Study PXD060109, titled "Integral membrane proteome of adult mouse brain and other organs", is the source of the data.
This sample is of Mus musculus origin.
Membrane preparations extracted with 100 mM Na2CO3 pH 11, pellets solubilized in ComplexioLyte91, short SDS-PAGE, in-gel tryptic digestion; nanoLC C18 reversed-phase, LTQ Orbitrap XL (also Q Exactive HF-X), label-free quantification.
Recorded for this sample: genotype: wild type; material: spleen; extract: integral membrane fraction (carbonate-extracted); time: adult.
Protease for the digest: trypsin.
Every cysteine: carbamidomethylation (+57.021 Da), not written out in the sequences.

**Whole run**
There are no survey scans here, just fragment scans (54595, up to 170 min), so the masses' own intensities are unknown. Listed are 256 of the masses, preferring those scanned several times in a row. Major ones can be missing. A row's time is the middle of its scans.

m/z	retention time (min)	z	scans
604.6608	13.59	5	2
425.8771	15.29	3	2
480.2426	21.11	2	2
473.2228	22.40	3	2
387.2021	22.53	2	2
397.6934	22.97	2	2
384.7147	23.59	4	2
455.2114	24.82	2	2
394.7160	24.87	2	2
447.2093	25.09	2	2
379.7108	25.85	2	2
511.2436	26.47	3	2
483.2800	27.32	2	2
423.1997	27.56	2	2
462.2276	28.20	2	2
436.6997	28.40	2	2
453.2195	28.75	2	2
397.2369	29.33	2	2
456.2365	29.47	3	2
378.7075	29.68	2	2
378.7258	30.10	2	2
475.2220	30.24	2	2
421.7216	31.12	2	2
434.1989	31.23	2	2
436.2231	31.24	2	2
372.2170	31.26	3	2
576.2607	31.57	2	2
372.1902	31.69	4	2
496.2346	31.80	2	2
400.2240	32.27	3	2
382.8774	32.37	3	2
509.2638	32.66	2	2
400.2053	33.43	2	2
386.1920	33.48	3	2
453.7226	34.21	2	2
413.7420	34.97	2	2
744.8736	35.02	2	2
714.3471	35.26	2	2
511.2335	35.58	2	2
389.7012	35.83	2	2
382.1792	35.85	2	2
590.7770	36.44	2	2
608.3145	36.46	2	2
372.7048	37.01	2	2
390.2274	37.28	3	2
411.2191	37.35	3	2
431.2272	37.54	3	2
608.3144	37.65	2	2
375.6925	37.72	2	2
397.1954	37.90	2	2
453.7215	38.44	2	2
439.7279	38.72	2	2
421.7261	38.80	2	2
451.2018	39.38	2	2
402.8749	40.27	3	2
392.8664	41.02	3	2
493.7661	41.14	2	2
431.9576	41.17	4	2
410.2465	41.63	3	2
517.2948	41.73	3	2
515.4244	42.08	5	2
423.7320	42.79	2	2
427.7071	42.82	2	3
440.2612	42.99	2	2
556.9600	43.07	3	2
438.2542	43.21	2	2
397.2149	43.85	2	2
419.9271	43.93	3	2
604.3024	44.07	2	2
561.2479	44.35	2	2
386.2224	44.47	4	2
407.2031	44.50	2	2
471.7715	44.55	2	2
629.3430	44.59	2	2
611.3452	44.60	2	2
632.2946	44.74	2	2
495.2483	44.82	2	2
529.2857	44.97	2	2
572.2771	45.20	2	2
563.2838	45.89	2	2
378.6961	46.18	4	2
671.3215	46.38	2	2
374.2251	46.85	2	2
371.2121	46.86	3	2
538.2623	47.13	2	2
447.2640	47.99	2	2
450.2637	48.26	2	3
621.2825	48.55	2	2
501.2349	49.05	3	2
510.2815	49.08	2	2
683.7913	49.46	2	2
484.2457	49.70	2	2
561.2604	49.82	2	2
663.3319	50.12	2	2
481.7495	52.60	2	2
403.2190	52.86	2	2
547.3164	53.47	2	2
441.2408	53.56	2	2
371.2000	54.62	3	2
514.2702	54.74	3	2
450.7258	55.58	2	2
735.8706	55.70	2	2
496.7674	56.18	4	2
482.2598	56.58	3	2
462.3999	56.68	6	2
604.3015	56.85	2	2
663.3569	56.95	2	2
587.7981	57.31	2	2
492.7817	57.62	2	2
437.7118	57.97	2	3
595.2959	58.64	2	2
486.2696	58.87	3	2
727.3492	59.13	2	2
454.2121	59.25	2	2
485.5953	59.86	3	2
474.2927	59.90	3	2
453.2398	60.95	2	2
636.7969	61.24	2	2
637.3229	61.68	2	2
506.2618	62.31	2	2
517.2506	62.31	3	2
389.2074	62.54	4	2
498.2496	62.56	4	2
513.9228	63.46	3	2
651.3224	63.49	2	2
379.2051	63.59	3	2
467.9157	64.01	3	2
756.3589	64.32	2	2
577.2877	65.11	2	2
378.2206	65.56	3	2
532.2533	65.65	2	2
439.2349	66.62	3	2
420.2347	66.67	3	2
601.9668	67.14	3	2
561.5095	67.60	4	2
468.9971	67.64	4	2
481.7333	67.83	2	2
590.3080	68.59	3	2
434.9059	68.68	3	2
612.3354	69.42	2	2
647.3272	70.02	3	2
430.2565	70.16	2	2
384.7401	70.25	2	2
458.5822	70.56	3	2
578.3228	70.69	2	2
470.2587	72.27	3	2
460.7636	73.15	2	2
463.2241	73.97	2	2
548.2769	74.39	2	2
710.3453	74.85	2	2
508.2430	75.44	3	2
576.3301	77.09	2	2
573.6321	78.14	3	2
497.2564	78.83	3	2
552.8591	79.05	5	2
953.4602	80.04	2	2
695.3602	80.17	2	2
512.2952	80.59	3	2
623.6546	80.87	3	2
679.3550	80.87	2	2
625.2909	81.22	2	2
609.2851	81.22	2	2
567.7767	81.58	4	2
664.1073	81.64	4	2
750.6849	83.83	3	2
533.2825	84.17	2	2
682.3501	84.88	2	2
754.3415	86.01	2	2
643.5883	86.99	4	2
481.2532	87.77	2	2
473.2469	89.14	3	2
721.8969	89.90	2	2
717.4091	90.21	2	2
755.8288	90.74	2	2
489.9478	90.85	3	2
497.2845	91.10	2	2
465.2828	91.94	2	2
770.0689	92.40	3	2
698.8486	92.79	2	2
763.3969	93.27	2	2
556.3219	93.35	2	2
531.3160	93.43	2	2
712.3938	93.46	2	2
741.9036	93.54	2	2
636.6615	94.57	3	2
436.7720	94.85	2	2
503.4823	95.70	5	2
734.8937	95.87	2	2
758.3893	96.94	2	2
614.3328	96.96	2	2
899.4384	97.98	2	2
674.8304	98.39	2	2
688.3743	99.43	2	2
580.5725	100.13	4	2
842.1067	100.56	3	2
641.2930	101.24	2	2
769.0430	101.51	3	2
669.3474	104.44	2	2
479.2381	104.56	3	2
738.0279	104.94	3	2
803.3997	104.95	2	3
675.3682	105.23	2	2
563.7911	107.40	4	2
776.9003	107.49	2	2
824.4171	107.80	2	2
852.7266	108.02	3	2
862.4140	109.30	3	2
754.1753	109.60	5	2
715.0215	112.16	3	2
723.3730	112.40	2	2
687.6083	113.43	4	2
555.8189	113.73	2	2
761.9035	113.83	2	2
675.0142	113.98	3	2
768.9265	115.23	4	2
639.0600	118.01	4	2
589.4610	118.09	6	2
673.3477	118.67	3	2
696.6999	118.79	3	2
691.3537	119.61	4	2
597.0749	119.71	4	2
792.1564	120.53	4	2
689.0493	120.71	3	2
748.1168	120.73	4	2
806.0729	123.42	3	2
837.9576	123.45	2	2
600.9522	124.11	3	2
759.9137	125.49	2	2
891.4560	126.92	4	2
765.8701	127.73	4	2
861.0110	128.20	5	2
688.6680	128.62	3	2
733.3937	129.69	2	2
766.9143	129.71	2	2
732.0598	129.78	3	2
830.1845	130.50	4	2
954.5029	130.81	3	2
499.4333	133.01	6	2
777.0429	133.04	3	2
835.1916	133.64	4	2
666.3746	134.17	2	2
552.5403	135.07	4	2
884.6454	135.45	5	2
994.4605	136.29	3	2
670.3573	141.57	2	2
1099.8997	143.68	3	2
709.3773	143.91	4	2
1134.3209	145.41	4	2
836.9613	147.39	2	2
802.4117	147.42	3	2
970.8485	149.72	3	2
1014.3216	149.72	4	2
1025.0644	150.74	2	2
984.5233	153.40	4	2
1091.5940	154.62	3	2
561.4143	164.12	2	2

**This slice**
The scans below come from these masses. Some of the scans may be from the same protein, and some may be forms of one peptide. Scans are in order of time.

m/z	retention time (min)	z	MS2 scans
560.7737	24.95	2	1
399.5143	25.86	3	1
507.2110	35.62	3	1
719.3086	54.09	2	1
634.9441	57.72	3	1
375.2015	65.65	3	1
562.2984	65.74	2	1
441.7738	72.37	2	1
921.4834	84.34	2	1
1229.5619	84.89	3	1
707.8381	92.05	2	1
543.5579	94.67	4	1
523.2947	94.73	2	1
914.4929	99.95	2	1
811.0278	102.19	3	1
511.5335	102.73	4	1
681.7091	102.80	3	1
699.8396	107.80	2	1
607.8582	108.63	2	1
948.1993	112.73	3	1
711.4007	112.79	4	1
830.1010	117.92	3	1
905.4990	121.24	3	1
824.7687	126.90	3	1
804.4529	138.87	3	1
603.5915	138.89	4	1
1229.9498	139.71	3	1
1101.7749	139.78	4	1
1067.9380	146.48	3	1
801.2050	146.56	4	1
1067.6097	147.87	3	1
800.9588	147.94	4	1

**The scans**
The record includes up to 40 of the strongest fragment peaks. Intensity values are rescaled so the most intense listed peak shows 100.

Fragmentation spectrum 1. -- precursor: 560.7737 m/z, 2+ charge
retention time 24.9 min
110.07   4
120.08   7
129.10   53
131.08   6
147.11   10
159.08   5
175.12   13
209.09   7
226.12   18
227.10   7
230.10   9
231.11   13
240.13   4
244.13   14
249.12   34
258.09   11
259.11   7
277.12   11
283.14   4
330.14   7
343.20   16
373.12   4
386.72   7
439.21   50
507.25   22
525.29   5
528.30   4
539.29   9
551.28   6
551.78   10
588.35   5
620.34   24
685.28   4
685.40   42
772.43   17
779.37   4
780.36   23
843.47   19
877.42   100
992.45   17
Annotated peaks: 175.12 y1 +R; 507.25 y5; 620.34 y6 +L; 780.36 y7 +C; 877.42 y8 +P; 439.21 y8^2; 992.45 y9 +D; 244.13 b2 +KD; 226.12 b2-H2O; 227.10 b2-NH3; 230.10 int. PC-CO; 258.09 int. PC; 373.12 int. DPC
Candidate peptides: {"KDPCLGSTSR": 0.99}
From: Stabilin-2 (Stab2, Q8R4U0)
Probably mixed in: EFASPGQQKK, charge 2, m/z 560.29; its peaks: 147.11 y1; 277.12 b2; 588.35 y5; 685.40 y6; 772.43 y7; 843.47 y8

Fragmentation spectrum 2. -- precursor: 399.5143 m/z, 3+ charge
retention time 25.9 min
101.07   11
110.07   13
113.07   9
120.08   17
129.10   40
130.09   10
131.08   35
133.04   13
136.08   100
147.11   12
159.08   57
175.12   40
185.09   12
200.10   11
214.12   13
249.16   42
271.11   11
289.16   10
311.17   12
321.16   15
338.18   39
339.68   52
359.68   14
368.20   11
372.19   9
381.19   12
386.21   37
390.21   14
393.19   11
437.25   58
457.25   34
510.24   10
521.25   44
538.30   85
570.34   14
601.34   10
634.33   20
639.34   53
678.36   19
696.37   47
Annotated peaks: 175.12 y1 +R; 289.16 y2 +N; 386.21 y3 +P; 601.34 y5 +SK; 381.19 y6^2 +C; 368.20 y3-H2O; 510.24 y8-NH3^2; 133.04 a1; 101.07 immonium Q; 120.08 immonium F
Candidate peptides: {"CQFCSKPNR": 0.90}
From: Stabilin-2 (Stab2, Q8R4U0)
Probably mixed in: TGTTVYR, charge 2, m/z 399.21; its peaks: 159.08 b2; 338.18 y2; 437.25 y3; 538.30 y4; 639.34 y5; 696.37 y6

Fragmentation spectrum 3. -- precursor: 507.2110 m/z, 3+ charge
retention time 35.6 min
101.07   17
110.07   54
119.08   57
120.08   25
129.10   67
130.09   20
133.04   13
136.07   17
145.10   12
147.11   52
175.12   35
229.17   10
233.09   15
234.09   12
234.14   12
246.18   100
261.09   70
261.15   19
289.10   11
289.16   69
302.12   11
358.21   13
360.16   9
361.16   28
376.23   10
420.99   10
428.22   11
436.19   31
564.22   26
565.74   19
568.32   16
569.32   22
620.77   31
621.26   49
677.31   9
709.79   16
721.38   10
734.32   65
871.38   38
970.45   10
Annotated peaks: 175.12 y1 +R; 289.16 y2 +N; 564.22 y4 +CD; 677.31 y5 +I; 734.32 y6 +G; 871.38 y7 +H; 436.19 y7^2; 970.45 y8 +V; 565.74 y9^2 +C; 709.79 y11^2 +CQ; 620.77 y10-H2O^2; 621.26 y10-NH3^2; 234.09 a2; 289.10 int. CQ; 101.07 immonium Q; 110.07 immonium H; 133.04 immonium C(cam)
Candidate peptides: {"TCQCVHGICDNR": 0.99}
From: Stabilin-2 (Stab2, Q8R4U0)

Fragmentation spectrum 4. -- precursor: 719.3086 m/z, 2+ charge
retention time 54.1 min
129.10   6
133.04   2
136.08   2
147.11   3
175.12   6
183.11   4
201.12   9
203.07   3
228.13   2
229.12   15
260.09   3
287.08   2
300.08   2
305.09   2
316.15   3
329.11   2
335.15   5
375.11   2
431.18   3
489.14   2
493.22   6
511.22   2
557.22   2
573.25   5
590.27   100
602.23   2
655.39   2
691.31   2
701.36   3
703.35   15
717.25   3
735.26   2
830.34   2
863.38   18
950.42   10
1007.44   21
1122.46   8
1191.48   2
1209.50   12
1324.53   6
Annotated peaks: 175.12 y1 +R; 335.15 y2 +C; 493.22 y4 +GT; 590.27 y5 +P; 703.35 y6 +L; 863.38 y7 +C; 950.42 y8 +S; 1007.44 y9 +G; 1122.46 y10 +D; 1209.50 y11 +S; 1324.53 y12 +D; 229.12 b2 +LD; 316.15 b3 +S; 431.18 b4 +D; 735.26 b7 +GSC; 573.25 y5-NH3; 1191.48 y11-H2O; 557.22 b6-H2O; 717.25 b7-H2O; 830.34 b8-H2O; 201.12 a2; 203.07 int. DS; 260.09 int. SDG; 287.08 int. GSC-H2O; 305.09 int. GSC; 375.11 int. DSDG; 133.04 immonium C(cam)
Candidate peptides: {"LDSDGSCLPGTCR": 0.99}
From: Stabilin-2 (Stab2, Q8R4U0)

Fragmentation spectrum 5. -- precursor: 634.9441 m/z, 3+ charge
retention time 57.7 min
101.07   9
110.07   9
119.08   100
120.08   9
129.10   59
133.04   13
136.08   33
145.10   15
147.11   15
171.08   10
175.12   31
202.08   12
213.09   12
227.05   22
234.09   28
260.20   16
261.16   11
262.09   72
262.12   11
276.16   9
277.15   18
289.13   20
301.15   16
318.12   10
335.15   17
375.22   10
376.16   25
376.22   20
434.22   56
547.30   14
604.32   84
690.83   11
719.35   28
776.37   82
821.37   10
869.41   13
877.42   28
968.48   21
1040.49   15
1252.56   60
Annotated peaks: 175.12 y1 +R; 335.15 y2 +C; 434.22 y3 +V; 547.30 y4 +I; 604.32 y5 +G; 719.35 y6 +D; 776.37 y7 +G; 877.42 y8 +T; 1040.49 y9 +Y; 1252.56 y11 +PD; 690.83 y12^2 +K; 821.37 y14^2 +TC; 262.09 b2 +TC; 318.12 y2-NH3; 234.09 a2; 213.09 int. PD; 289.13 int. CK; 133.04 immonium C(cam); 136.08 immonium Y
Candidate peptides: {"TCTCKPDYTGDGIVCR": 0.99}
From: Stabilin-2 (Stab2, Q8R4U0)

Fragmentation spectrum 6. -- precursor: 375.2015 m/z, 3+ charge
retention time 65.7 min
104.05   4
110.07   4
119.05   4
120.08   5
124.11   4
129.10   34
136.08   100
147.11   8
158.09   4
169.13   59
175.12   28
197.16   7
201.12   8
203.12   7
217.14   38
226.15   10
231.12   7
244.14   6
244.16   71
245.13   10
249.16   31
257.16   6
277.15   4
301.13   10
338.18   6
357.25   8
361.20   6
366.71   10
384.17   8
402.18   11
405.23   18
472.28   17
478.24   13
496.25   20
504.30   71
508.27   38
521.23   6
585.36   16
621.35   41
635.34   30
Annotated peaks: 175.12 y1 +R; 338.18 y2 +Y; 496.25 y4 +GT; 301.13 b2 +YH; 402.18 b3 +T; 158.09 y1-NH3; 478.24 y4-H2O; 384.17 b3-H2O; 110.07 immonium H; 136.08 immonium Y
Candidate peptides: {"YHTLLGTYR": 0.99}
From: Stabilin-2 (Stab2, Q8R4U0)

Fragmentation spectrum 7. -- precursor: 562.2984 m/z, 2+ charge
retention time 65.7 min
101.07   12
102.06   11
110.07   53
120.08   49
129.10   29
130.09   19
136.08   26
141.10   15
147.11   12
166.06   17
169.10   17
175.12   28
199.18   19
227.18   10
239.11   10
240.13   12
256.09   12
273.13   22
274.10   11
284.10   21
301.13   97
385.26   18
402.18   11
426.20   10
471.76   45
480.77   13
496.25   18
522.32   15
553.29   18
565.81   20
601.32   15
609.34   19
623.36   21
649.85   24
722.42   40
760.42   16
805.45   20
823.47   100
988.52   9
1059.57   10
Same neutral mass as scan 6, at another charge and at about the same time. The peaks in common include scan 6's b2, b3, y1 and y4.
Annotated peaks: 175.12 y1 +R; 496.25 y4 +GTY; 609.34 y5 +L; 722.42 y6 +L; 823.47 y7 +T; 480.77 y8^2 +H; 301.13 b2 +YH; 402.18 b3 +T; 805.45 y7-H2O; 471.76 y8-H2O^2; 273.13 a2; 553.29 p-H2O^2; 199.18 int. LL-CO; 227.18 int. LL; 239.11 int. HT; 110.07 immonium H; 136.08 immonium Y
Candidate peptides: {"YHTLLGTYR": 0.99}
From: Stabilin-2 (Stab2, Q8R4U0)

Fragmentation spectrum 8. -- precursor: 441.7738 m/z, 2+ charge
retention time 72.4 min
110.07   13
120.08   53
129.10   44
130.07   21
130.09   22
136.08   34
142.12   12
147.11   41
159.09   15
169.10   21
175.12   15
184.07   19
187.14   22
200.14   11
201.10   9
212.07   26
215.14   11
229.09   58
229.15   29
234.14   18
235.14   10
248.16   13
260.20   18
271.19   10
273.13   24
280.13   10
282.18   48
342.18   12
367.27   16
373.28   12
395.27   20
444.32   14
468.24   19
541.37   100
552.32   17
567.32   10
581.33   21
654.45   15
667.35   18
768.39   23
Annotated peaks: 147.11 y1 +K; 260.20 y2 +I; 373.28 y3 +L; 444.32 y4 +A; 541.37 y5 +P; 271.19 y5^2; 654.45 y6 +I; 229.09 b2 +NN; 342.18 b3 +I; 129.10 y1-H2O; 130.09 y1-NH3; 212.07 b2-NH3; 201.10 a2; 282.18 int. IPA; 395.27 int. IPAL
Candidate peptides: {"NNIPALIK": 0.99}
From: Stabilin-2 (Stab2, Q8R4U0)

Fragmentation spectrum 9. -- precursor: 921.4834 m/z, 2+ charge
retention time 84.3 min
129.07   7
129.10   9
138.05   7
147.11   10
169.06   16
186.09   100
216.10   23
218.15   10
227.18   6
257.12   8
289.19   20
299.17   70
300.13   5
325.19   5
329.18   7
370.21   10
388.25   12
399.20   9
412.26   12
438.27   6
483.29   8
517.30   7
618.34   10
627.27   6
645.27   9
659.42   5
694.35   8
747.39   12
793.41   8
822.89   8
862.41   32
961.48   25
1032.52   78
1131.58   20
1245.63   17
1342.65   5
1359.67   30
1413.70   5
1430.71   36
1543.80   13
Annotated peaks: 147.11 y1 +K; 218.15 y2 +A; 289.19 y3 +A; 388.25 y4 +V; 517.30 y5 +E; 618.34 y6 +T; 747.39 y7 +E; 862.41 y8 +D; 961.48 y9 +V; 1032.52 y10 +A; 1131.58 y11 +V; 1245.63 y12 +N; 1359.67 y13 +N; 1430.71 y14 +A; 1543.80 y15 +L; 186.09 b2 +GQ; 299.17 b3 +I; 412.26 b4 +L; 483.29 b5 +A; 129.10 y1-H2O; 1342.65 y13-NH3; 1413.70 y14-NH3; 169.06 b2-NH3; 694.35 b7-NH3; 793.41 b8-NH3; 227.18 int. IL; 399.20 int. ANNV
Candidate peptides: {"GQILANNVAVDETEVAAK": 0.99}
From: Stabilin-2 (Stab2, Q8R4U0)

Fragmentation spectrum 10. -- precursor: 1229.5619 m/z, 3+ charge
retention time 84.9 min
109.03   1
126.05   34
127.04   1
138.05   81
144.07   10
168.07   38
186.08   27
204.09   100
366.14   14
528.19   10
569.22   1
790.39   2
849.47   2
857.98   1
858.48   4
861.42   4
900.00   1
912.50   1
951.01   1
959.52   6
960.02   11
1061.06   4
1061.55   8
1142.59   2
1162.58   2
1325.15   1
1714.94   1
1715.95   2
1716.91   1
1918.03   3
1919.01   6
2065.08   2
Annotated peaks: 790.39 y7; 861.42 y8 +A; 1061.55 y10 +TV; 1162.58 y11 +T; 138.05 HexNAc fragment oxonium; 144.07 HexNAc fragment oxonium; 168.07 HexNAc-2H2O oxonium; 186.08 HexNAc-H2O oxonium; 204.09 HexNAc oxonium; 366.14 HexHexNAc oxonium; 528.19 Hex2HexNAc oxonium; 857.98 Y0^2; 959.52 Y1^2; 1061.06 Y2^2; 1714.94 Y0; 1918.03 Y1; 960.02 Y1^2 iso1; 1715.95 Y0 iso1
Candidate peptides: {"VLLNLTTVAANHGYTK, glycosylated (about 1972 Da of glycan, composition uncertain)": 0.90}
From: Stabilin-2 (Stab2, Q8R4U0)

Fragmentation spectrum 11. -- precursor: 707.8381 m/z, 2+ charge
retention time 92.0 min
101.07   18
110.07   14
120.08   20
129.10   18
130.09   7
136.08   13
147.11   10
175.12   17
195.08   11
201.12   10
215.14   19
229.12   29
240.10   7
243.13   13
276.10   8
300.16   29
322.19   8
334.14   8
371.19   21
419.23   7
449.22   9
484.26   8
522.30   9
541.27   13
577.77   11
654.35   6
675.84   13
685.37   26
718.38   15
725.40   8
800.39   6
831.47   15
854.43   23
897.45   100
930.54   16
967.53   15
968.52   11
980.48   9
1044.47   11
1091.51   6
Annotated peaks: 175.12 y1 +R; 322.19 y2 +F; 522.30 y4 +SI; 685.37 y5 +Y; 800.39 y6 +D; 897.45 y7 +P; 449.22 y7^2; 1044.47 y8 +M[Oxidation]; 243.13 b2 +LE; 371.19 b3 +Q; 980.48 y8-CH4SO; 577.77 y9-H2O^2; 215.14 a2; 675.84 p-CH4SO^2; 201.12 int. SI; 276.10 int. QM[Oxidation]; 101.07 immonium Q; 120.08 immonium F; 136.08 immonium Y
Candidate peptides: {"LEQM[Oxidation]PDYSIFR": 0.99}
From: Stabilin-2 (Stab2, Q8R4U0)
Probably mixed in: LDAFIEALHQEK, charge 2, m/z 707.37; its peaks: 147.11 y1; 229.12 b2; 300.16 b3; 541.27 y4; 654.35 y5; 854.43 y7; 967.53 y8

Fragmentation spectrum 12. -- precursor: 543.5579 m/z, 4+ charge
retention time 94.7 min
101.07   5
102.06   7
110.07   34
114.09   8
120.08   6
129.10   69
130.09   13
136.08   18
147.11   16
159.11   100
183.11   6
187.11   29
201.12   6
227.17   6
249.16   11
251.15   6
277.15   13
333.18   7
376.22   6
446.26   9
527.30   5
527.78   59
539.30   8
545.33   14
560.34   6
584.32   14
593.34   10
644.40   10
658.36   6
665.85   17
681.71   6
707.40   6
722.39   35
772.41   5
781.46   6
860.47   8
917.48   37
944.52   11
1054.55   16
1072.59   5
Annotated peaks: 147.11 y1 +K; 333.18 y3 +GE; 446.26 y4 +L; 545.33 y5 +V; 644.40 y6 +V; 781.46 y7 +H; 944.52 y8 +Y; 1072.59 y9 +Q; 593.34 y10^2 +L; 707.40 y12^2 +DI; 681.71 y18^3; 129.10 y1-H2O; 130.09 y1-NH3; 183.11 b2-NH3; 539.30 p-NH3^4; 101.07 immonium Q; 102.06 immonium E; 110.07 immonium H; 136.08 immonium Y
Candidate peptides: {"KATSLKEDILQYHVVLGEK": 0.99}
From: Stabilin-2 (Stab2, Q8R4U0)
Probably mixed in: SVIYIHGGGWALASAK, charge 3, m/z 543.96; its peaks: 187.11 b2; 376.22 y4; 560.34 y6; 860.47 y9; 917.48 y10; 1054.55 y11

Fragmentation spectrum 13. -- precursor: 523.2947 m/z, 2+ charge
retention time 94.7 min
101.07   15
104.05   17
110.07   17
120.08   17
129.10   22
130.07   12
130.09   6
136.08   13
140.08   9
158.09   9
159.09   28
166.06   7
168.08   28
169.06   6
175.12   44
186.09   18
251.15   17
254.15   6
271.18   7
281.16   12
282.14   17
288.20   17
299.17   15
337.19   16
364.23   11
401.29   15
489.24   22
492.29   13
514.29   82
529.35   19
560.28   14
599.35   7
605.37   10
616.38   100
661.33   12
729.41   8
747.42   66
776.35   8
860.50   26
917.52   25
Annotated peaks: 175.12 y1 +R; 288.20 y2 +L; 401.29 y3 +I; 529.35 y4 +Q; 616.38 y5 +S; 747.42 y6 +M; 860.50 y7 +L; 917.52 y8 +G; 186.09 b2 +QG; 299.17 b3 +L; 599.35 y5-NH3; 729.41 y6-H2O; 168.08 b2-H2O; 169.06 b2-NH3; 281.16 b3-H2O; 282.14 b3-NH3; 101.07 a1; 158.09 a2; 271.18 a3; 514.29 p-H2O^2; 104.05 immonium M
Candidate peptides: {"QGLMSQILR": 0.99}
From: Stabilin-2 (Stab2, Q8R4U0)

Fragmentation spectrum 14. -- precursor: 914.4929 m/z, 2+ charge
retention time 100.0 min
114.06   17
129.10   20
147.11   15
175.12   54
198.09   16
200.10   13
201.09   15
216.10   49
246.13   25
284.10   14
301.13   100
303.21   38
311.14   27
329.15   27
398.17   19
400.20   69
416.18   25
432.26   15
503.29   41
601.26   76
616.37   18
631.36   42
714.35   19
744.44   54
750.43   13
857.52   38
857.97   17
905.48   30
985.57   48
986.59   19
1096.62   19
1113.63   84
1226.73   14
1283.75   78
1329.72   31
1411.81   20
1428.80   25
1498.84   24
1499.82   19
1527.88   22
Annotated peaks: 147.11 y1 +K; 616.37 y5; 1329.72 y11; 1428.80 y12 +V; 1527.88 y13 +V; 301.13 b2 +YH; 400.20 b3 +V; 129.10 y1-H2O; 905.48 p-H2O^2
Candidate peptides: {"YHVVACQQLLLENLK": 0.90}
From: Stabilin-2 (Stab2, Q8R4U0)

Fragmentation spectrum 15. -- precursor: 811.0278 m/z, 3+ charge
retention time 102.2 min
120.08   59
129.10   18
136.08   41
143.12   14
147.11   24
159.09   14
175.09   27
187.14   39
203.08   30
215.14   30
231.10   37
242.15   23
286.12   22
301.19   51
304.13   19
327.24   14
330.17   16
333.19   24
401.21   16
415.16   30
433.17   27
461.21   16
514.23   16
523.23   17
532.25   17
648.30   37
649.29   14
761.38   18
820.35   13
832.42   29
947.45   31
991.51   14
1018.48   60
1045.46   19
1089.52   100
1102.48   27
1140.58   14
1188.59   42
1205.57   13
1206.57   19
Annotated peaks: 147.11 y1 +K; 301.19 y3 +PG; 461.21 y4 +C; 532.25 y5 +A; 820.35 y7 +CQ; 1045.46 y9 +PQ; 523.23 y9^2; 1102.48 y10 +G; 215.14 b2 +TI; 129.10 y1-H2O; 187.14 a2; 120.08 immonium F
Candidate peptides: {"TIITSACCAGFFGPQCQACPGK": 0.90}
From: Stabilin-2 (Stab2, Q8R4U0)

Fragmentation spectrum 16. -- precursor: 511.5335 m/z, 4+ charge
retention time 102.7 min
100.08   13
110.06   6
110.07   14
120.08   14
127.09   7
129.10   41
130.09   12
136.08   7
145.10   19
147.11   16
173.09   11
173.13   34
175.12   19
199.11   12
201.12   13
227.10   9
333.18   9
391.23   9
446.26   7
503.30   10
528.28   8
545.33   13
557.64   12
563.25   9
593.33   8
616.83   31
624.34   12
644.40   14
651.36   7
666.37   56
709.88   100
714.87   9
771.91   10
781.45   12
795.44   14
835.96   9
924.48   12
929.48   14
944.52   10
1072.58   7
Compared with scan 12, this peptide measures about 128.10 Da lighter. Shared peaks include scan 12's y3, y4, y5, y6, y7, y8, y9 and y10^2.
Annotated peaks: 147.11 y1 +K; 333.18 y3 +GE; 446.26 y4 +L; 545.33 y5 +V; 644.40 y6 +V; 781.45 y7 +H; 391.23 y7^2; 944.52 y8 +Y; 1072.58 y9 +Q; 593.33 y10^2 +L; 771.91 y13^2 +EDI; 835.96 y14^2 +K; 557.64 y14^3; 624.34 y16^3 +SL; 173.09 b2 +AT; 129.10 y1-H2O; 130.09 y1-NH3; 528.28 y9-NH3^2; 145.10 a2; 110.07 immonium H; 136.08 immonium Y
Candidate peptides: {"ATSLKEDILQYHVVLGEK": 0.99}
From: Stabilin-2 (Stab2, Q8R4U0)

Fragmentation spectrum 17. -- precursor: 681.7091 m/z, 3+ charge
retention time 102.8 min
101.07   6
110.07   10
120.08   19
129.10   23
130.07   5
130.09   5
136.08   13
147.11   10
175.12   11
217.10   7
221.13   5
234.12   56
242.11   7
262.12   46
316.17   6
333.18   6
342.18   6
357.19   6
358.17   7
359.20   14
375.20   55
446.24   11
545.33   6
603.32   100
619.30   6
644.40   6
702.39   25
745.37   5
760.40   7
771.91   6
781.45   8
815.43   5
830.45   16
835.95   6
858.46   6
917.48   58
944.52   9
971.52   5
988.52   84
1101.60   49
Same neutral mass as scan 16, at another charge and at about the same time. Shared peaks include that scan's y1, y3, y5, y6, y7, y8, y13^2 and y14^2.
Annotated peaks: 147.11 y1 +K; 333.18 y3 +GE; 545.33 y5 +VL; 644.40 y6 +V; 781.45 y7 +H; 944.52 y8 +Y; 771.91 y13^2; 835.95 y14^2 +K; 745.37 b7; 858.46 b8 +I; 129.10 y1-H2O; 130.09 y1-NH3; 242.11 b3-H2O; 101.07 immonium Q; 110.07 immonium H; 136.08 immonium Y
Candidate peptides: {"ATSLKEDILQYHVVLGEK": 0.90}
From: Stabilin-2 (Stab2, Q8R4U0)
Probably mixed in: NFLASQVPFPSR, charge 2, m/z 681.86; its peaks: 175.12 y1; 262.12 b2; 359.20 y3; 375.20 b3; 446.24 b4; 603.32 y5; 702.39 y6; 760.40 b7; 830.45 y7; 917.48 y8; 988.52 y9; 1101.60 y10

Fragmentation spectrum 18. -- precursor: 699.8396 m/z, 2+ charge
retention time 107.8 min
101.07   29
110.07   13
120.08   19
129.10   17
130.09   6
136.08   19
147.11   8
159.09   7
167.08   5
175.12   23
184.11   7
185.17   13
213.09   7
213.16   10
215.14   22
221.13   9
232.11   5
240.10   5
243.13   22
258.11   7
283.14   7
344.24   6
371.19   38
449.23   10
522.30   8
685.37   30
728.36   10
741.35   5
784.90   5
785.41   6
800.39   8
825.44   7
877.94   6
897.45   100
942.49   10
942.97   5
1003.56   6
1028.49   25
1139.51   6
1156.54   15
Relative to scan 11, this peptide measures about 16.00 Da lighter. Shared peaks include scan 11's b2, b3, y1, y4, y5, y6, y7 and y7^2. Moved by the same mass: that scan's y8 to 1028.49.
Annotated peaks: 175.12 y1 +R; 522.30 y4 +SIF; 685.37 y5 +Y; 800.39 y6 +D; 897.45 y7 +P; 449.23 y7^2; 1028.49 y8 +M; 1156.54 y9 +Q; 243.13 b2 +LE; 371.19 b3 +Q; 215.14 a2; 213.09 int. PD; 240.10 int. EQ-H2O; 258.11 int. EQ; 101.07 immonium Q; 120.08 immonium F; 136.08 immonium Y
Candidate peptides: {"LEQMPDYSIFR": 0.99}
From: Stabilin-2 (Stab2, Q8R4U0)

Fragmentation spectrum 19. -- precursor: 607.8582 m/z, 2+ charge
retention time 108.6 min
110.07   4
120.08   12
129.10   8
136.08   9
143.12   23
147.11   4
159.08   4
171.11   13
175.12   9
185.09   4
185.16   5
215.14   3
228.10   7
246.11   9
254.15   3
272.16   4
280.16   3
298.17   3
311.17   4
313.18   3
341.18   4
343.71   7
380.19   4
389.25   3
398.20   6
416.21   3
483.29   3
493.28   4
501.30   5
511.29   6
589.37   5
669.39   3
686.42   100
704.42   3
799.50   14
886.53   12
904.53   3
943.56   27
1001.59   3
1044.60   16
Annotated peaks: 175.12 y1 +R; 389.25 y3 +LT; 589.37 y5 +SL; 686.42 y6 +P; 343.71 y6^2; 799.50 y7 +L; 886.53 y8 +S; 943.56 y9 +G; 1044.60 y10 +T; 171.11 b2 +GL; 272.16 b3 +T; 416.21 b5 +GS; 669.39 y6-NH3; 254.15 b3-H2O; 311.17 b4-H2O; 398.20 b5-H2O; 511.29 b6-H2O; 143.12 a2; 159.08 int. TG; 185.09 int. PS; 215.14 int. LT; 228.10 int. TGS-H2O; 246.11 int. TGS; 280.16 int. SLP-H2O; 298.17 int. SLP
Candidate peptides: {"GLTGSLPSLLTR": 0.99}
From: Stabilin-2 (Stab2, Q8R4U0)

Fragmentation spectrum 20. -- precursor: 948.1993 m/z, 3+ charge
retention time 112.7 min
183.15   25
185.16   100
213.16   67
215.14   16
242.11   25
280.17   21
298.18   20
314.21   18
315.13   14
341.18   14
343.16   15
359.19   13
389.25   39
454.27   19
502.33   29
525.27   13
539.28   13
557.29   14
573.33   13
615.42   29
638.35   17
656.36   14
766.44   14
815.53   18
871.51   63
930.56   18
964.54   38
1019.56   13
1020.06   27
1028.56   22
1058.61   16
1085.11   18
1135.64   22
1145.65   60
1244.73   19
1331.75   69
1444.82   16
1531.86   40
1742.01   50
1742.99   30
Annotated peaks: 389.25 y3 +NKK; 502.33 y4 +I; 615.42 y5 +L; 815.53 y7 +TV; 930.56 y8 +D; 1058.61 y9 +Q; 1145.65 y10 +S; 1244.73 y11 +V; 1331.75 y12 +S; 1444.82 y13 +I; 1531.86 y14 +S; 766.44 y14^2; 1742.01 y16 +PI; 871.51 y16^2; 964.54 y18^2 +GE; 1028.56 y19^2 +Q; 1085.11 y20^2 +L; 1135.64 y21^2 +T; 213.16 b2 +VI; 314.21 b3 +T; 573.33 b6 +SAT; 1019.56 y19-H2O^2; 1020.06 y19-NH3^2; 454.27 b5-H2O; 656.36 b7-H2O; 185.16 a2; 215.14 int. IT; 280.17 int. PIS-H2O; 298.18 int. PIS; 315.13 int. QGE
Candidate peptides: {"VITSATTLQGEPISISVSQDTVLINKK": 0.99}
From: Stabilin-2 (Stab2, Q8R4U0)

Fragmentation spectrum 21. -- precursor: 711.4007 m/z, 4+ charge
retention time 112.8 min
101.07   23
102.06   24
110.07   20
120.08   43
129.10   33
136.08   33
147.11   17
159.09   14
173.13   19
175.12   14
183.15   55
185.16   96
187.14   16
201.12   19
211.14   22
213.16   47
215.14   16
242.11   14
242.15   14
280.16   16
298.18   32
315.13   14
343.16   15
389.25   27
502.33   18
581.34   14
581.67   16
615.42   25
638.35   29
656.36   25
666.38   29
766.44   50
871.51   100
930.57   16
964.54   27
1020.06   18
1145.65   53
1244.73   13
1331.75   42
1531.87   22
The same neutral mass as scan 20, in a different charge state and at about the same time. The peaks in common include scan 20's y8, y10, y11, y12, y14, y14^2, y16^2 and y18^2.
Annotated peaks: 147.11 y1 +K; 389.25 y3 +NK; 502.33 y4 +I; 615.42 y5 +L; 930.57 y8 +DTV; 1145.65 y10 +SQ; 1244.73 y11 +V; 1331.75 y12 +S; 666.38 y12^2; 1531.87 y14 +SI; 766.44 y14^2; 871.51 y16^2 +PI; 581.34 y16^3; 964.54 y18^2 +GE; 213.16 b2 +VI; 129.10 y1-H2O; 1020.06 y19-NH3^2; 656.36 b7-H2O; 185.16 a2; 173.13 int. IS-CO; 183.15 int. PI-CO; 187.14 int. IT-CO; 201.12 int. IS; 211.14 int. PI; 215.14 int. IT; 242.15 int. LQ; 280.16 int. PIS-H2O; 298.18 int. PIS; 315.13 int. QGE; 101.07 immonium Q; 102.06 immonium E; 581.67 y16^3 iso1
Candidate peptides: {"VITSATTLQGEPISISVSQDTVLINKK": 0.90}
From: Stabilin-2 (Stab2, Q8R4U0)

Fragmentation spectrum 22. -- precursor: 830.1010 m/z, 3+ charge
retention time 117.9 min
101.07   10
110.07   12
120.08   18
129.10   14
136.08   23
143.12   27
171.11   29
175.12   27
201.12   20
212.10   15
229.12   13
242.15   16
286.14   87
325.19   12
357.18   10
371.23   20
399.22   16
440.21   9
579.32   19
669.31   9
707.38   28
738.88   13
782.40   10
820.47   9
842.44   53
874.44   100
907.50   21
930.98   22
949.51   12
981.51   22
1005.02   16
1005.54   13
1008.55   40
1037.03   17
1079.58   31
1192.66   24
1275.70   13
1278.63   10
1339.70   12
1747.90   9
Annotated peaks: 175.12 y1 +R; 579.32 y5; 707.38 y6 +Q; 820.47 y7 +L; 907.50 y8 +S; 1008.55 y9 +T; 1079.58 y10 +A; 1192.66 y11 +L; 1339.70 y12 +M[Oxidation]; 738.88 y13^2 +H; 782.40 y14^2 +S; 1747.90 y16 +PS; 874.44 y16^2; 930.98 y17^2 +L; 981.51 y18^2 +T; 171.11 b2 +VA; 286.14 b3 +D; 399.22 b4 +L; 1275.70 y12-CH4SO; 842.44 y16-CH4SO^2; 949.51 y18-CH4SO^2; 1037.03 y19-NH3^2; 143.12 a2; 371.23 a4; 201.12 int. SL; 229.12 int. DL; 242.15 int. LQ; 357.18 int. DLQ; 101.07 immonium Q; 110.07 immonium H; 120.08 immonium F
Candidate peptides: {"VADLQTLPSSHM[Oxidation]LATSLQGSFLR": 0.99}
From: Stabilin-2 (Stab2, Q8R4U0)

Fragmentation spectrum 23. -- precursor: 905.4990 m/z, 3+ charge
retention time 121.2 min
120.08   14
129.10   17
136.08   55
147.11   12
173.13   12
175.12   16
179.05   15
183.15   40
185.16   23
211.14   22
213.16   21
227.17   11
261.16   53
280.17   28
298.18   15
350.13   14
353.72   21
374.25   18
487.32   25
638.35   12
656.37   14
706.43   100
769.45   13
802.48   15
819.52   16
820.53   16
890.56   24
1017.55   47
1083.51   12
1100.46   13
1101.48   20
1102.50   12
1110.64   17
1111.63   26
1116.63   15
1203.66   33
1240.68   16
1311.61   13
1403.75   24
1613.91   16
Relative to scan 21, this peptide measures about 128.10 Da lighter. Shared peaks include scan 21's b2 and y1. Moved by the same mass: that scan's y3 to 261.16 (y2 here), y4 to 374.25 (y3 here), y5 to 487.32 (y4 here), y8 to 802.48 (y7 here), y10 to 1017.55 (y9 here).
Annotated peaks: 147.11 y1 +K; 261.16 y2 +N; 374.25 y3 +I; 487.32 y4 +L; 802.48 y7 +DTV; 1017.55 y9 +SQ; 1116.63 y10 +V; 1203.66 y11 +S; 1403.75 y13 +SI; 1613.91 y15 +PI; 213.16 b2 +VI; 129.10 y1-H2O; 656.37 b7-H2O; 769.45 b8-H2O; 185.16 a2; 280.17 int. PIS-H2O; 298.18 int. PIS
Candidate peptides: {"VITSATTLQGEPISISVSQDTVLINK": 0.90}
From: Stabilin-2 (Stab2, Q8R4U0)

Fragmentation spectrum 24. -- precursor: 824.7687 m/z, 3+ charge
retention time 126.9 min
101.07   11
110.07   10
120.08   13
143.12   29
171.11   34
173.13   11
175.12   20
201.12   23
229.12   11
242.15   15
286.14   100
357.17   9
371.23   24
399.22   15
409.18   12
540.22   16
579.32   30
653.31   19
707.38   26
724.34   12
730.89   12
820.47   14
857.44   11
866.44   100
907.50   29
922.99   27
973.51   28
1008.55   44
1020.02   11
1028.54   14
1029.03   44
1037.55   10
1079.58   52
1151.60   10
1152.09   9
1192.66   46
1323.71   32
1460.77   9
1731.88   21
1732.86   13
Relative to scan 22, this peptide measures about 16.00 Da lighter. The peaks in common include that scan's y1, y5, y6, y7, y8, y9, y10 and y11. Moved by the same mass, divided by the ion's charge: that scan's y12 to 1323.71, y13^2 to 730.89, y16 to 1731.88, y16^2 to 866.44, y17^2 to 922.99.
Annotated peaks: 175.12 y1 +R; 579.32 y5; 707.38 y6 +Q; 820.47 y7 +L; 907.50 y8 +S; 1008.55 y9 +T; 1079.58 y10 +A; 1192.66 y11 +L; 1323.71 y12 +M; 1460.77 y13 +H; 730.89 y13^2; 1731.88 y16 +PSS; 866.44 y16^2; 922.99 y17^2 +L; 973.51 y18^2 +T; 1037.55 y19^2 +Q; 1151.60 y21^2 +DL; 171.11 b2 +VA; 286.14 b3 +D; 399.22 b4 +L; 857.44 y16-H2O^2; 1028.54 y19-H2O^2; 1029.03 y19-NH3^2; 143.12 a2; 371.23 a4; 173.13 int. SL-CO; 201.12 int. SL; 229.12 int. DL; 242.15 int. LQ; 357.17 int. DLQ; 409.18 int. PSSH; 540.22 int. PSSHM; 653.31 int. PSSHML; 101.07 immonium Q; 110.07 immonium H; 120.08 immonium F
Candidate peptides: {"VADLQTLPSSHMLATSLQGSFLR": 0.99}
From: Stabilin-2 (Stab2, Q8R4U0)

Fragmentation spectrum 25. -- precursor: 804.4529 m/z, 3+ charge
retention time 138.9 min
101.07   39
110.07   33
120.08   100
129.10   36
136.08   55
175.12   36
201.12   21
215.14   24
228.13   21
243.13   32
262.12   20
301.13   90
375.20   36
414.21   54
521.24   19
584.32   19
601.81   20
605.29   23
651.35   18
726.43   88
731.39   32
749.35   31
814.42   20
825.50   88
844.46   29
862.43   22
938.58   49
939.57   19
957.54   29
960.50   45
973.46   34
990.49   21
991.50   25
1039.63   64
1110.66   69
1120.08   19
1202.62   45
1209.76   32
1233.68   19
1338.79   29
Annotated peaks: 175.12 y1 +R; 726.43 y6; 825.50 y7 +V; 938.58 y8 +L; 1039.63 y9 +T; 1110.66 y10 +A; 1338.79 y12 +EV; 301.13 b2 +YH; 414.21 b3 +I; 584.32 b5 +VA; 731.39 b6 +F; 960.50 b8 +TQ; 1202.62 b10 +LE; 601.81 b10^2; 651.35 b11^2 +V; 814.42 b7-H2O; 215.14 int. TL; 243.13 int. LE; 101.07 immonium Q; 110.07 immonium H; 120.08 immonium F; 136.08 immonium Y
Candidate peptides: {"YHIVAFTQLEVATLVSTLHIR": 0.99}
From: Stabilin-2 (Stab2, Q8R4U0)

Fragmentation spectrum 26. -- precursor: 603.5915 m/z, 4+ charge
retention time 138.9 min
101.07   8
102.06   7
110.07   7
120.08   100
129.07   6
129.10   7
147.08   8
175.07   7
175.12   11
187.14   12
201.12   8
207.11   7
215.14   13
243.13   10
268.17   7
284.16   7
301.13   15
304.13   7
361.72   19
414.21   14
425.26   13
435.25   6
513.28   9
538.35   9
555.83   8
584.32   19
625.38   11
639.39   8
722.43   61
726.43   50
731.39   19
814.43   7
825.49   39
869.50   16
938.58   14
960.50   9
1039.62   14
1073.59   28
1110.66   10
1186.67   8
The same neutral mass as scan 25, at another charge and at about the same time. Shared peaks include scan 25's b6, b8, y1, y6, y7, y8, y9 and y10.
Annotated peaks: 175.12 y1 +R; 425.26 y3 +HI; 538.35 y4 +L; 639.39 y5 +T; 726.43 y6 +S; 825.49 y7 +V; 938.58 y8 +L; 1039.62 y9 +T; 1110.66 y10 +A; 555.83 y10^2; 301.13 b2 +YH; 414.21 b3 +I; 513.28 b4 +V; 584.32 b5 +A; 731.39 b6 +F; 960.50 b8 +TQ; 814.43 b7-H2O; 187.14 int. TL-CO; 215.14 int. TL; 243.13 int. LE; 101.07 immonium Q; 102.06 immonium E; 110.07 immonium H; 120.08 immonium F
Candidate peptides: {"YHIVAFTQLEVATLVSTLHIR": 0.99}
From: Stabilin-2 (Stab2, Q8R4U0)

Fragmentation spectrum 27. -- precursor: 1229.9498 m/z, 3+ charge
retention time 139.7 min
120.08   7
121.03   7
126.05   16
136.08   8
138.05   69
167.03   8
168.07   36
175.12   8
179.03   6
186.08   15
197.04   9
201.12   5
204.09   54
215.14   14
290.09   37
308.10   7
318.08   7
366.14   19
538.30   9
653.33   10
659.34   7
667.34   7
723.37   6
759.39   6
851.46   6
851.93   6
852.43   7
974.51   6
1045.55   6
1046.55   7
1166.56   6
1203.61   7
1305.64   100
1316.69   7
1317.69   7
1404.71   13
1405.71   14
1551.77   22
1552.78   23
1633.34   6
Annotated peaks: 175.12 y1 +R; 538.30 y4 +SYI; 667.34 y5 +E; 851.46 y7 +AI; 1305.64 y11; 653.33 y11^2; 1404.71 y12 +V; 1551.77 y13 +F; 1552.78 y28^2; 974.51 b8; 1045.55 b9 +A; 1203.61 b11 +SA; 1316.69 b12 +I; 723.37 b13^2 +E; 851.93 b16^2 +AAD; 1405.71 y26-NH3^2; 201.12 int. TV; 120.08 immonium F; 136.08 immonium Y; 852.43 b16^2 iso1; 1046.55 b9 iso1; 1317.69 b12 iso1
Candidate peptides: {"GYIIHYNLASAIEAADAYTVFVPNNEAIESYIR": 0.90}
From: Stabilin-2 (Stab2, Q8R4U0)

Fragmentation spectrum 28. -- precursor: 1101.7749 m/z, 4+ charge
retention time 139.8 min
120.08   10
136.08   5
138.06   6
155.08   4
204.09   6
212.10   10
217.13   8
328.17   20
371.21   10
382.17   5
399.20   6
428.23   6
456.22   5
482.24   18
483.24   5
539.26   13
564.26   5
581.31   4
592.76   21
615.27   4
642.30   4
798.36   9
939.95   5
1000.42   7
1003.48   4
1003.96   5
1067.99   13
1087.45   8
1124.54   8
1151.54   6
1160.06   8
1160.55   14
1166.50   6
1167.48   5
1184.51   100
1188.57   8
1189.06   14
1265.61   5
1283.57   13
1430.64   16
Annotated peaks: 564.26 y5; 798.36 y7 +SF; 1000.42 y9 +SD; 1087.45 y10 +S; 1184.51 y11 +P; 592.76 y11^2; 1283.57 y12 +V; 642.30 y12^2; 1430.64 y13 +F; 1160.55 y32^3; 212.10 b2 +NP; 615.27 b6; 1003.48 b17^2; 1067.99 b18^2 +E; 1124.54 b19^2 +L; 1160.06 b20^2 +A; 1188.57 b21^2 +G; 1265.61 b23^2 +PG; 1166.50 y11-H2O; 1167.48 y11-NH3; 382.17 b4-H2O; 1151.54 b20-NH3^2; 155.08 int. GP; 399.20 int. PGPF; 120.08 immonium F; 136.08 immonium Y; 1189.06 b21^2 iso1
Candidate peptides: {"NPSTSQYFFQLQEHAVQELAGPGPFTVFVPSSDSFNSESK": 0.90}
From: Stabilin-2 (Stab2, Q8R4U0)

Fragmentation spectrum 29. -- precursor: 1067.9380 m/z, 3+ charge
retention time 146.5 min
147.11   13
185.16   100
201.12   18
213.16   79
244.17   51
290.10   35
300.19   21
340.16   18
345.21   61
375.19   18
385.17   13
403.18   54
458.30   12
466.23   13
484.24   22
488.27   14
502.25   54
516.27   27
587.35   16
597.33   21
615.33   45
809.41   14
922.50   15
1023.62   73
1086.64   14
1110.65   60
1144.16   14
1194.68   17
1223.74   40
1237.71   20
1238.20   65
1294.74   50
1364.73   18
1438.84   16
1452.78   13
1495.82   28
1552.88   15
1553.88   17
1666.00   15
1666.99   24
Annotated peaks: 147.11 y1 +K; 244.17 y2 +P; 345.21 y3 +T; 458.30 y4 +I; 1023.62 y9; 1110.65 y10 +S; 1223.74 y11 +L; 213.16 b2 +VL; 300.19 b3 +S; 502.25 b5 +SD; 615.33 b6 +I; 484.24 b5-H2O; 597.33 b6-H2O; 185.16 a2; 201.12 int. LS; 290.10 int. SSD; 340.16 int. PQN; 403.18 int. LSSD
Candidate peptides: {"VLSSDIISTN[Deamidated]GVIHVIDTLLSPQNLLITPK": 0.30}
From: Stabilin-2 (Stab2, Q8R4U0), if the peptide is right

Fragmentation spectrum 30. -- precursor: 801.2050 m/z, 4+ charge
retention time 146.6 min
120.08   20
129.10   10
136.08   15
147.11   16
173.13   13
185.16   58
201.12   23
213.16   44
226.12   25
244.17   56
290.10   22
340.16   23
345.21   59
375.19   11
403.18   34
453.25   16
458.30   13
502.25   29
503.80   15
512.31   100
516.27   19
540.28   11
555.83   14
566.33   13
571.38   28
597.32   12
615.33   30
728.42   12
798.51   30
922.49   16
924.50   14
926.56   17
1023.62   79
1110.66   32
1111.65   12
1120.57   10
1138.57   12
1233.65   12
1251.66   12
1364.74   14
Annotated peaks: 147.11 y1 +K; 244.17 y2 +P; 345.21 y3 +T; 458.30 y4 +I; 571.38 y5 +L; 798.51 y7 +NL; 926.56 y8 +Q; 1023.62 y9 +P; 512.31 y9^2; 1110.66 y10 +S; 555.83 y10^2; 213.16 b2 +VL; 502.25 b5 +SSD; 615.33 b6 +I; 728.42 b7 +I; 129.10 y1-H2O; 503.80 y9-NH3^2; 924.50 b18-H2O^2; 185.16 a2; 173.13 int. LS-CO; 201.12 int. LS; 226.12 int. PQ; 290.10 int. SSD; 340.16 int. PQN; 403.18 int. LSSD; 453.25 int. PQNL; 566.33 int. PQNLL
Candidate peptides: {"VLSSDIISTN[Deamidated]GVIHVIDTLLSPQNLLITPK": 0.90}
From: Stabilin-2 (Stab2, Q8R4U0)

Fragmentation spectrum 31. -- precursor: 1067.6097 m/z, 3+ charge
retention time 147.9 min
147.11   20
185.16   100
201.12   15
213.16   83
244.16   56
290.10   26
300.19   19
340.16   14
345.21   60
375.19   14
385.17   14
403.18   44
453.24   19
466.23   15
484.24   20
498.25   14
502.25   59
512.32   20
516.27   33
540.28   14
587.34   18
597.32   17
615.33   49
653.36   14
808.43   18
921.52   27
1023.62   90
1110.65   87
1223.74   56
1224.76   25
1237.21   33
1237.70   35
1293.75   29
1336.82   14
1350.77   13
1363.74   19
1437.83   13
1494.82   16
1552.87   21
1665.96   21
Relative to scan 30, the neutral mass is about 0.98 Da lighter. Recurring here: scan 30's b5, b6, y1, y2, y3, y9, y9^2 and y10.
Annotated peaks: 147.11 y1 +K; 244.16 y2 +P; 345.21 y3 +T; 1023.62 y9; 512.32 y9^2; 1110.65 y10 +S; 1223.74 y11 +L; 1336.82 y12 +L; 1237.21 y23^2; 1293.75 y24^2 +I; 1494.82 y28^2; 213.16 b2 +VL; 300.19 b3 +S; 502.25 b5 +SD; 615.33 b6 +I; 484.24 b5-H2O; 597.32 b6-H2O; 1363.74 b26-NH3^2; 185.16 a2; 587.34 a6; 201.12 int. LS; 290.10 int. SSD; 340.16 int. PQN; 403.18 int. LSSD; 453.24 int. PQNL
Candidate peptides: {"VLSSDIISTNGVIHVIDTLLSPQNLLITPK": 0.90}
From: Stabilin-2 (Stab2, Q8R4U0)

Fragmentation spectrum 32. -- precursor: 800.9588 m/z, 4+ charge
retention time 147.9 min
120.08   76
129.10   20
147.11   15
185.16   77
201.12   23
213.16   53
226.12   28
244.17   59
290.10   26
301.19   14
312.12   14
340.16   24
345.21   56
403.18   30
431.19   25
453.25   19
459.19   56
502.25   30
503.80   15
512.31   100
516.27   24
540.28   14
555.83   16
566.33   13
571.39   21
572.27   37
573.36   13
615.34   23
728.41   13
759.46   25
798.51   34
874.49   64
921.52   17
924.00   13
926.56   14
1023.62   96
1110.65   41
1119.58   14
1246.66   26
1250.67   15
The same neutral mass as scan 31, in a different charge state and at about the same time. Recurring here: scan 31's b5, b6, y1, y2, y3, y9, y9^2 and y10.
Annotated peaks: 147.11 y1 +K; 244.17 y2 +P; 345.21 y3 +T; 571.39 y5 +LI; 798.51 y7 +NL; 926.56 y8 +Q; 1023.62 y9 +P; 512.31 y9^2; 1110.65 y10 +S; 555.83 y10^2; 213.16 b2 +VL; 502.25 b5 +SSD; 615.34 b6 +I; 728.41 b7 +I; 129.10 y1-H2O; 503.80 y9-NH3^2; 924.00 b18-H2O^2; 1250.67 b24-NH3^2; 185.16 a2; 201.12 int. LS; 226.12 int. PQ; 290.10 int. SSD; 340.16 int. PQN; 403.18 int. LSSD; 453.25 int. PQNL; 566.33 int. PQNLL
Candidate peptides: {"VLSSDIISTNGVIHVIDTLLSPQNLLITPK": 0.90}
From: Stabilin-2 (Stab2, Q8R4U0)

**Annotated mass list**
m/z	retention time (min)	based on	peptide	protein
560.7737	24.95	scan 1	KDPCLGSTSR	Stab2
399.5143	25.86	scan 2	CQFCSKPNR	Stab2
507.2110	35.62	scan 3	TCQCVHGICDNR	Stab2
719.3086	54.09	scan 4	LDSDGSCLPGTCR	Stab2
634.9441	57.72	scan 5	TCTCKPDYTGDGIVCR	Stab2
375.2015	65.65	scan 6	YHTLLGTYR	Stab2
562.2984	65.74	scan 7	YHTLLGTYR	Stab2
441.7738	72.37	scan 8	NNIPALIK	Stab2
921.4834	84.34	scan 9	GQILANNVAVDETEVAAK	Stab2
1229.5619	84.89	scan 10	VLLNLTTVAANHGYTK, glycosylated (about 1972 Da of glycan, composition uncertain)	Stab2
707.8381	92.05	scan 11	LEQM[Oxidation]PDYSIFR	Stab2
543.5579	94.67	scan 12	KATSLKEDILQYHVVLGEK	Stab2
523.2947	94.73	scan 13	QGLMSQILR	Stab2
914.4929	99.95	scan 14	YHVVACQQLLLENLK	Stab2
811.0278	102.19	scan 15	TIITSACCAGFFGPQCQACPGK	Stab2
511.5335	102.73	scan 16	ATSLKEDILQYHVVLGEK	Stab2
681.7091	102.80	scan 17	ATSLKEDILQYHVVLGEK	Stab2
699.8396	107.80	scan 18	LEQMPDYSIFR	Stab2
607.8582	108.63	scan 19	GLTGSLPSLLTR	Stab2
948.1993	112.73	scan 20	VITSATTLQGEPISISVSQDTVLINKK	Stab2
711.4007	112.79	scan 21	VITSATTLQGEPISISVSQDTVLINKK	Stab2
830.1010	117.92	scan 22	VADLQTLPSSHM[Oxidation]LATSLQGSFLR	Stab2
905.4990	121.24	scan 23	VITSATTLQGEPISISVSQDTVLINK	Stab2
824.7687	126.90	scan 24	VADLQTLPSSHMLATSLQGSFLR	Stab2
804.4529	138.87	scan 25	YHIVAFTQLEVATLVSTLHIR	Stab2
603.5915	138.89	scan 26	YHIVAFTQLEVATLVSTLHIR	Stab2
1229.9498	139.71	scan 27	GYIIHYNLASAIEAADAYTVFVPNNEAIESYIR	Stab2
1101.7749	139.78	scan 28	NPSTSQYFFQLQEHAVQELAGPGPFTVFVPSSDSFNSESK	Stab2
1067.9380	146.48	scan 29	VLSSDIISTN[Deamidated]GVIHVIDTLLSPQNLLITPK (only a guess)	Stab2, if the peptide is right
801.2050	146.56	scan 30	VLSSDIISTN[Deamidated]GVIHVIDTLLSPQNLLITPK	Stab2
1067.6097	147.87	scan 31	VLSSDIISTNGVIHVIDTLLSPQNLLITPK	Stab2
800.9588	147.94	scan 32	VLSSDIISTNGVIHVIDTLLSPQNLLITPK	Stab2

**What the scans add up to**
- Scans 1, 2, 3, 4, 5, 6, 7, 8, 9, 10, 11, 12, 13, 14, 15, 16, 17, 18, 19, 20, 21, 22, 23, 24, 25, 26, 27, 28, 30, 31 and 32: 23 peptides of Stabilin-2 (Stab2, Q8R4U0). These scans cover residues 596-616, 631-648, 782-790, 798-822, 875-884, 1062-1101, 1140-1195, 1198-1216, 1337-1358, 1588-1603, 1613-1652, 1659-1709, 1712-1741 and 1747-1762 of its 2559 residues. Scan 29 may belong here too.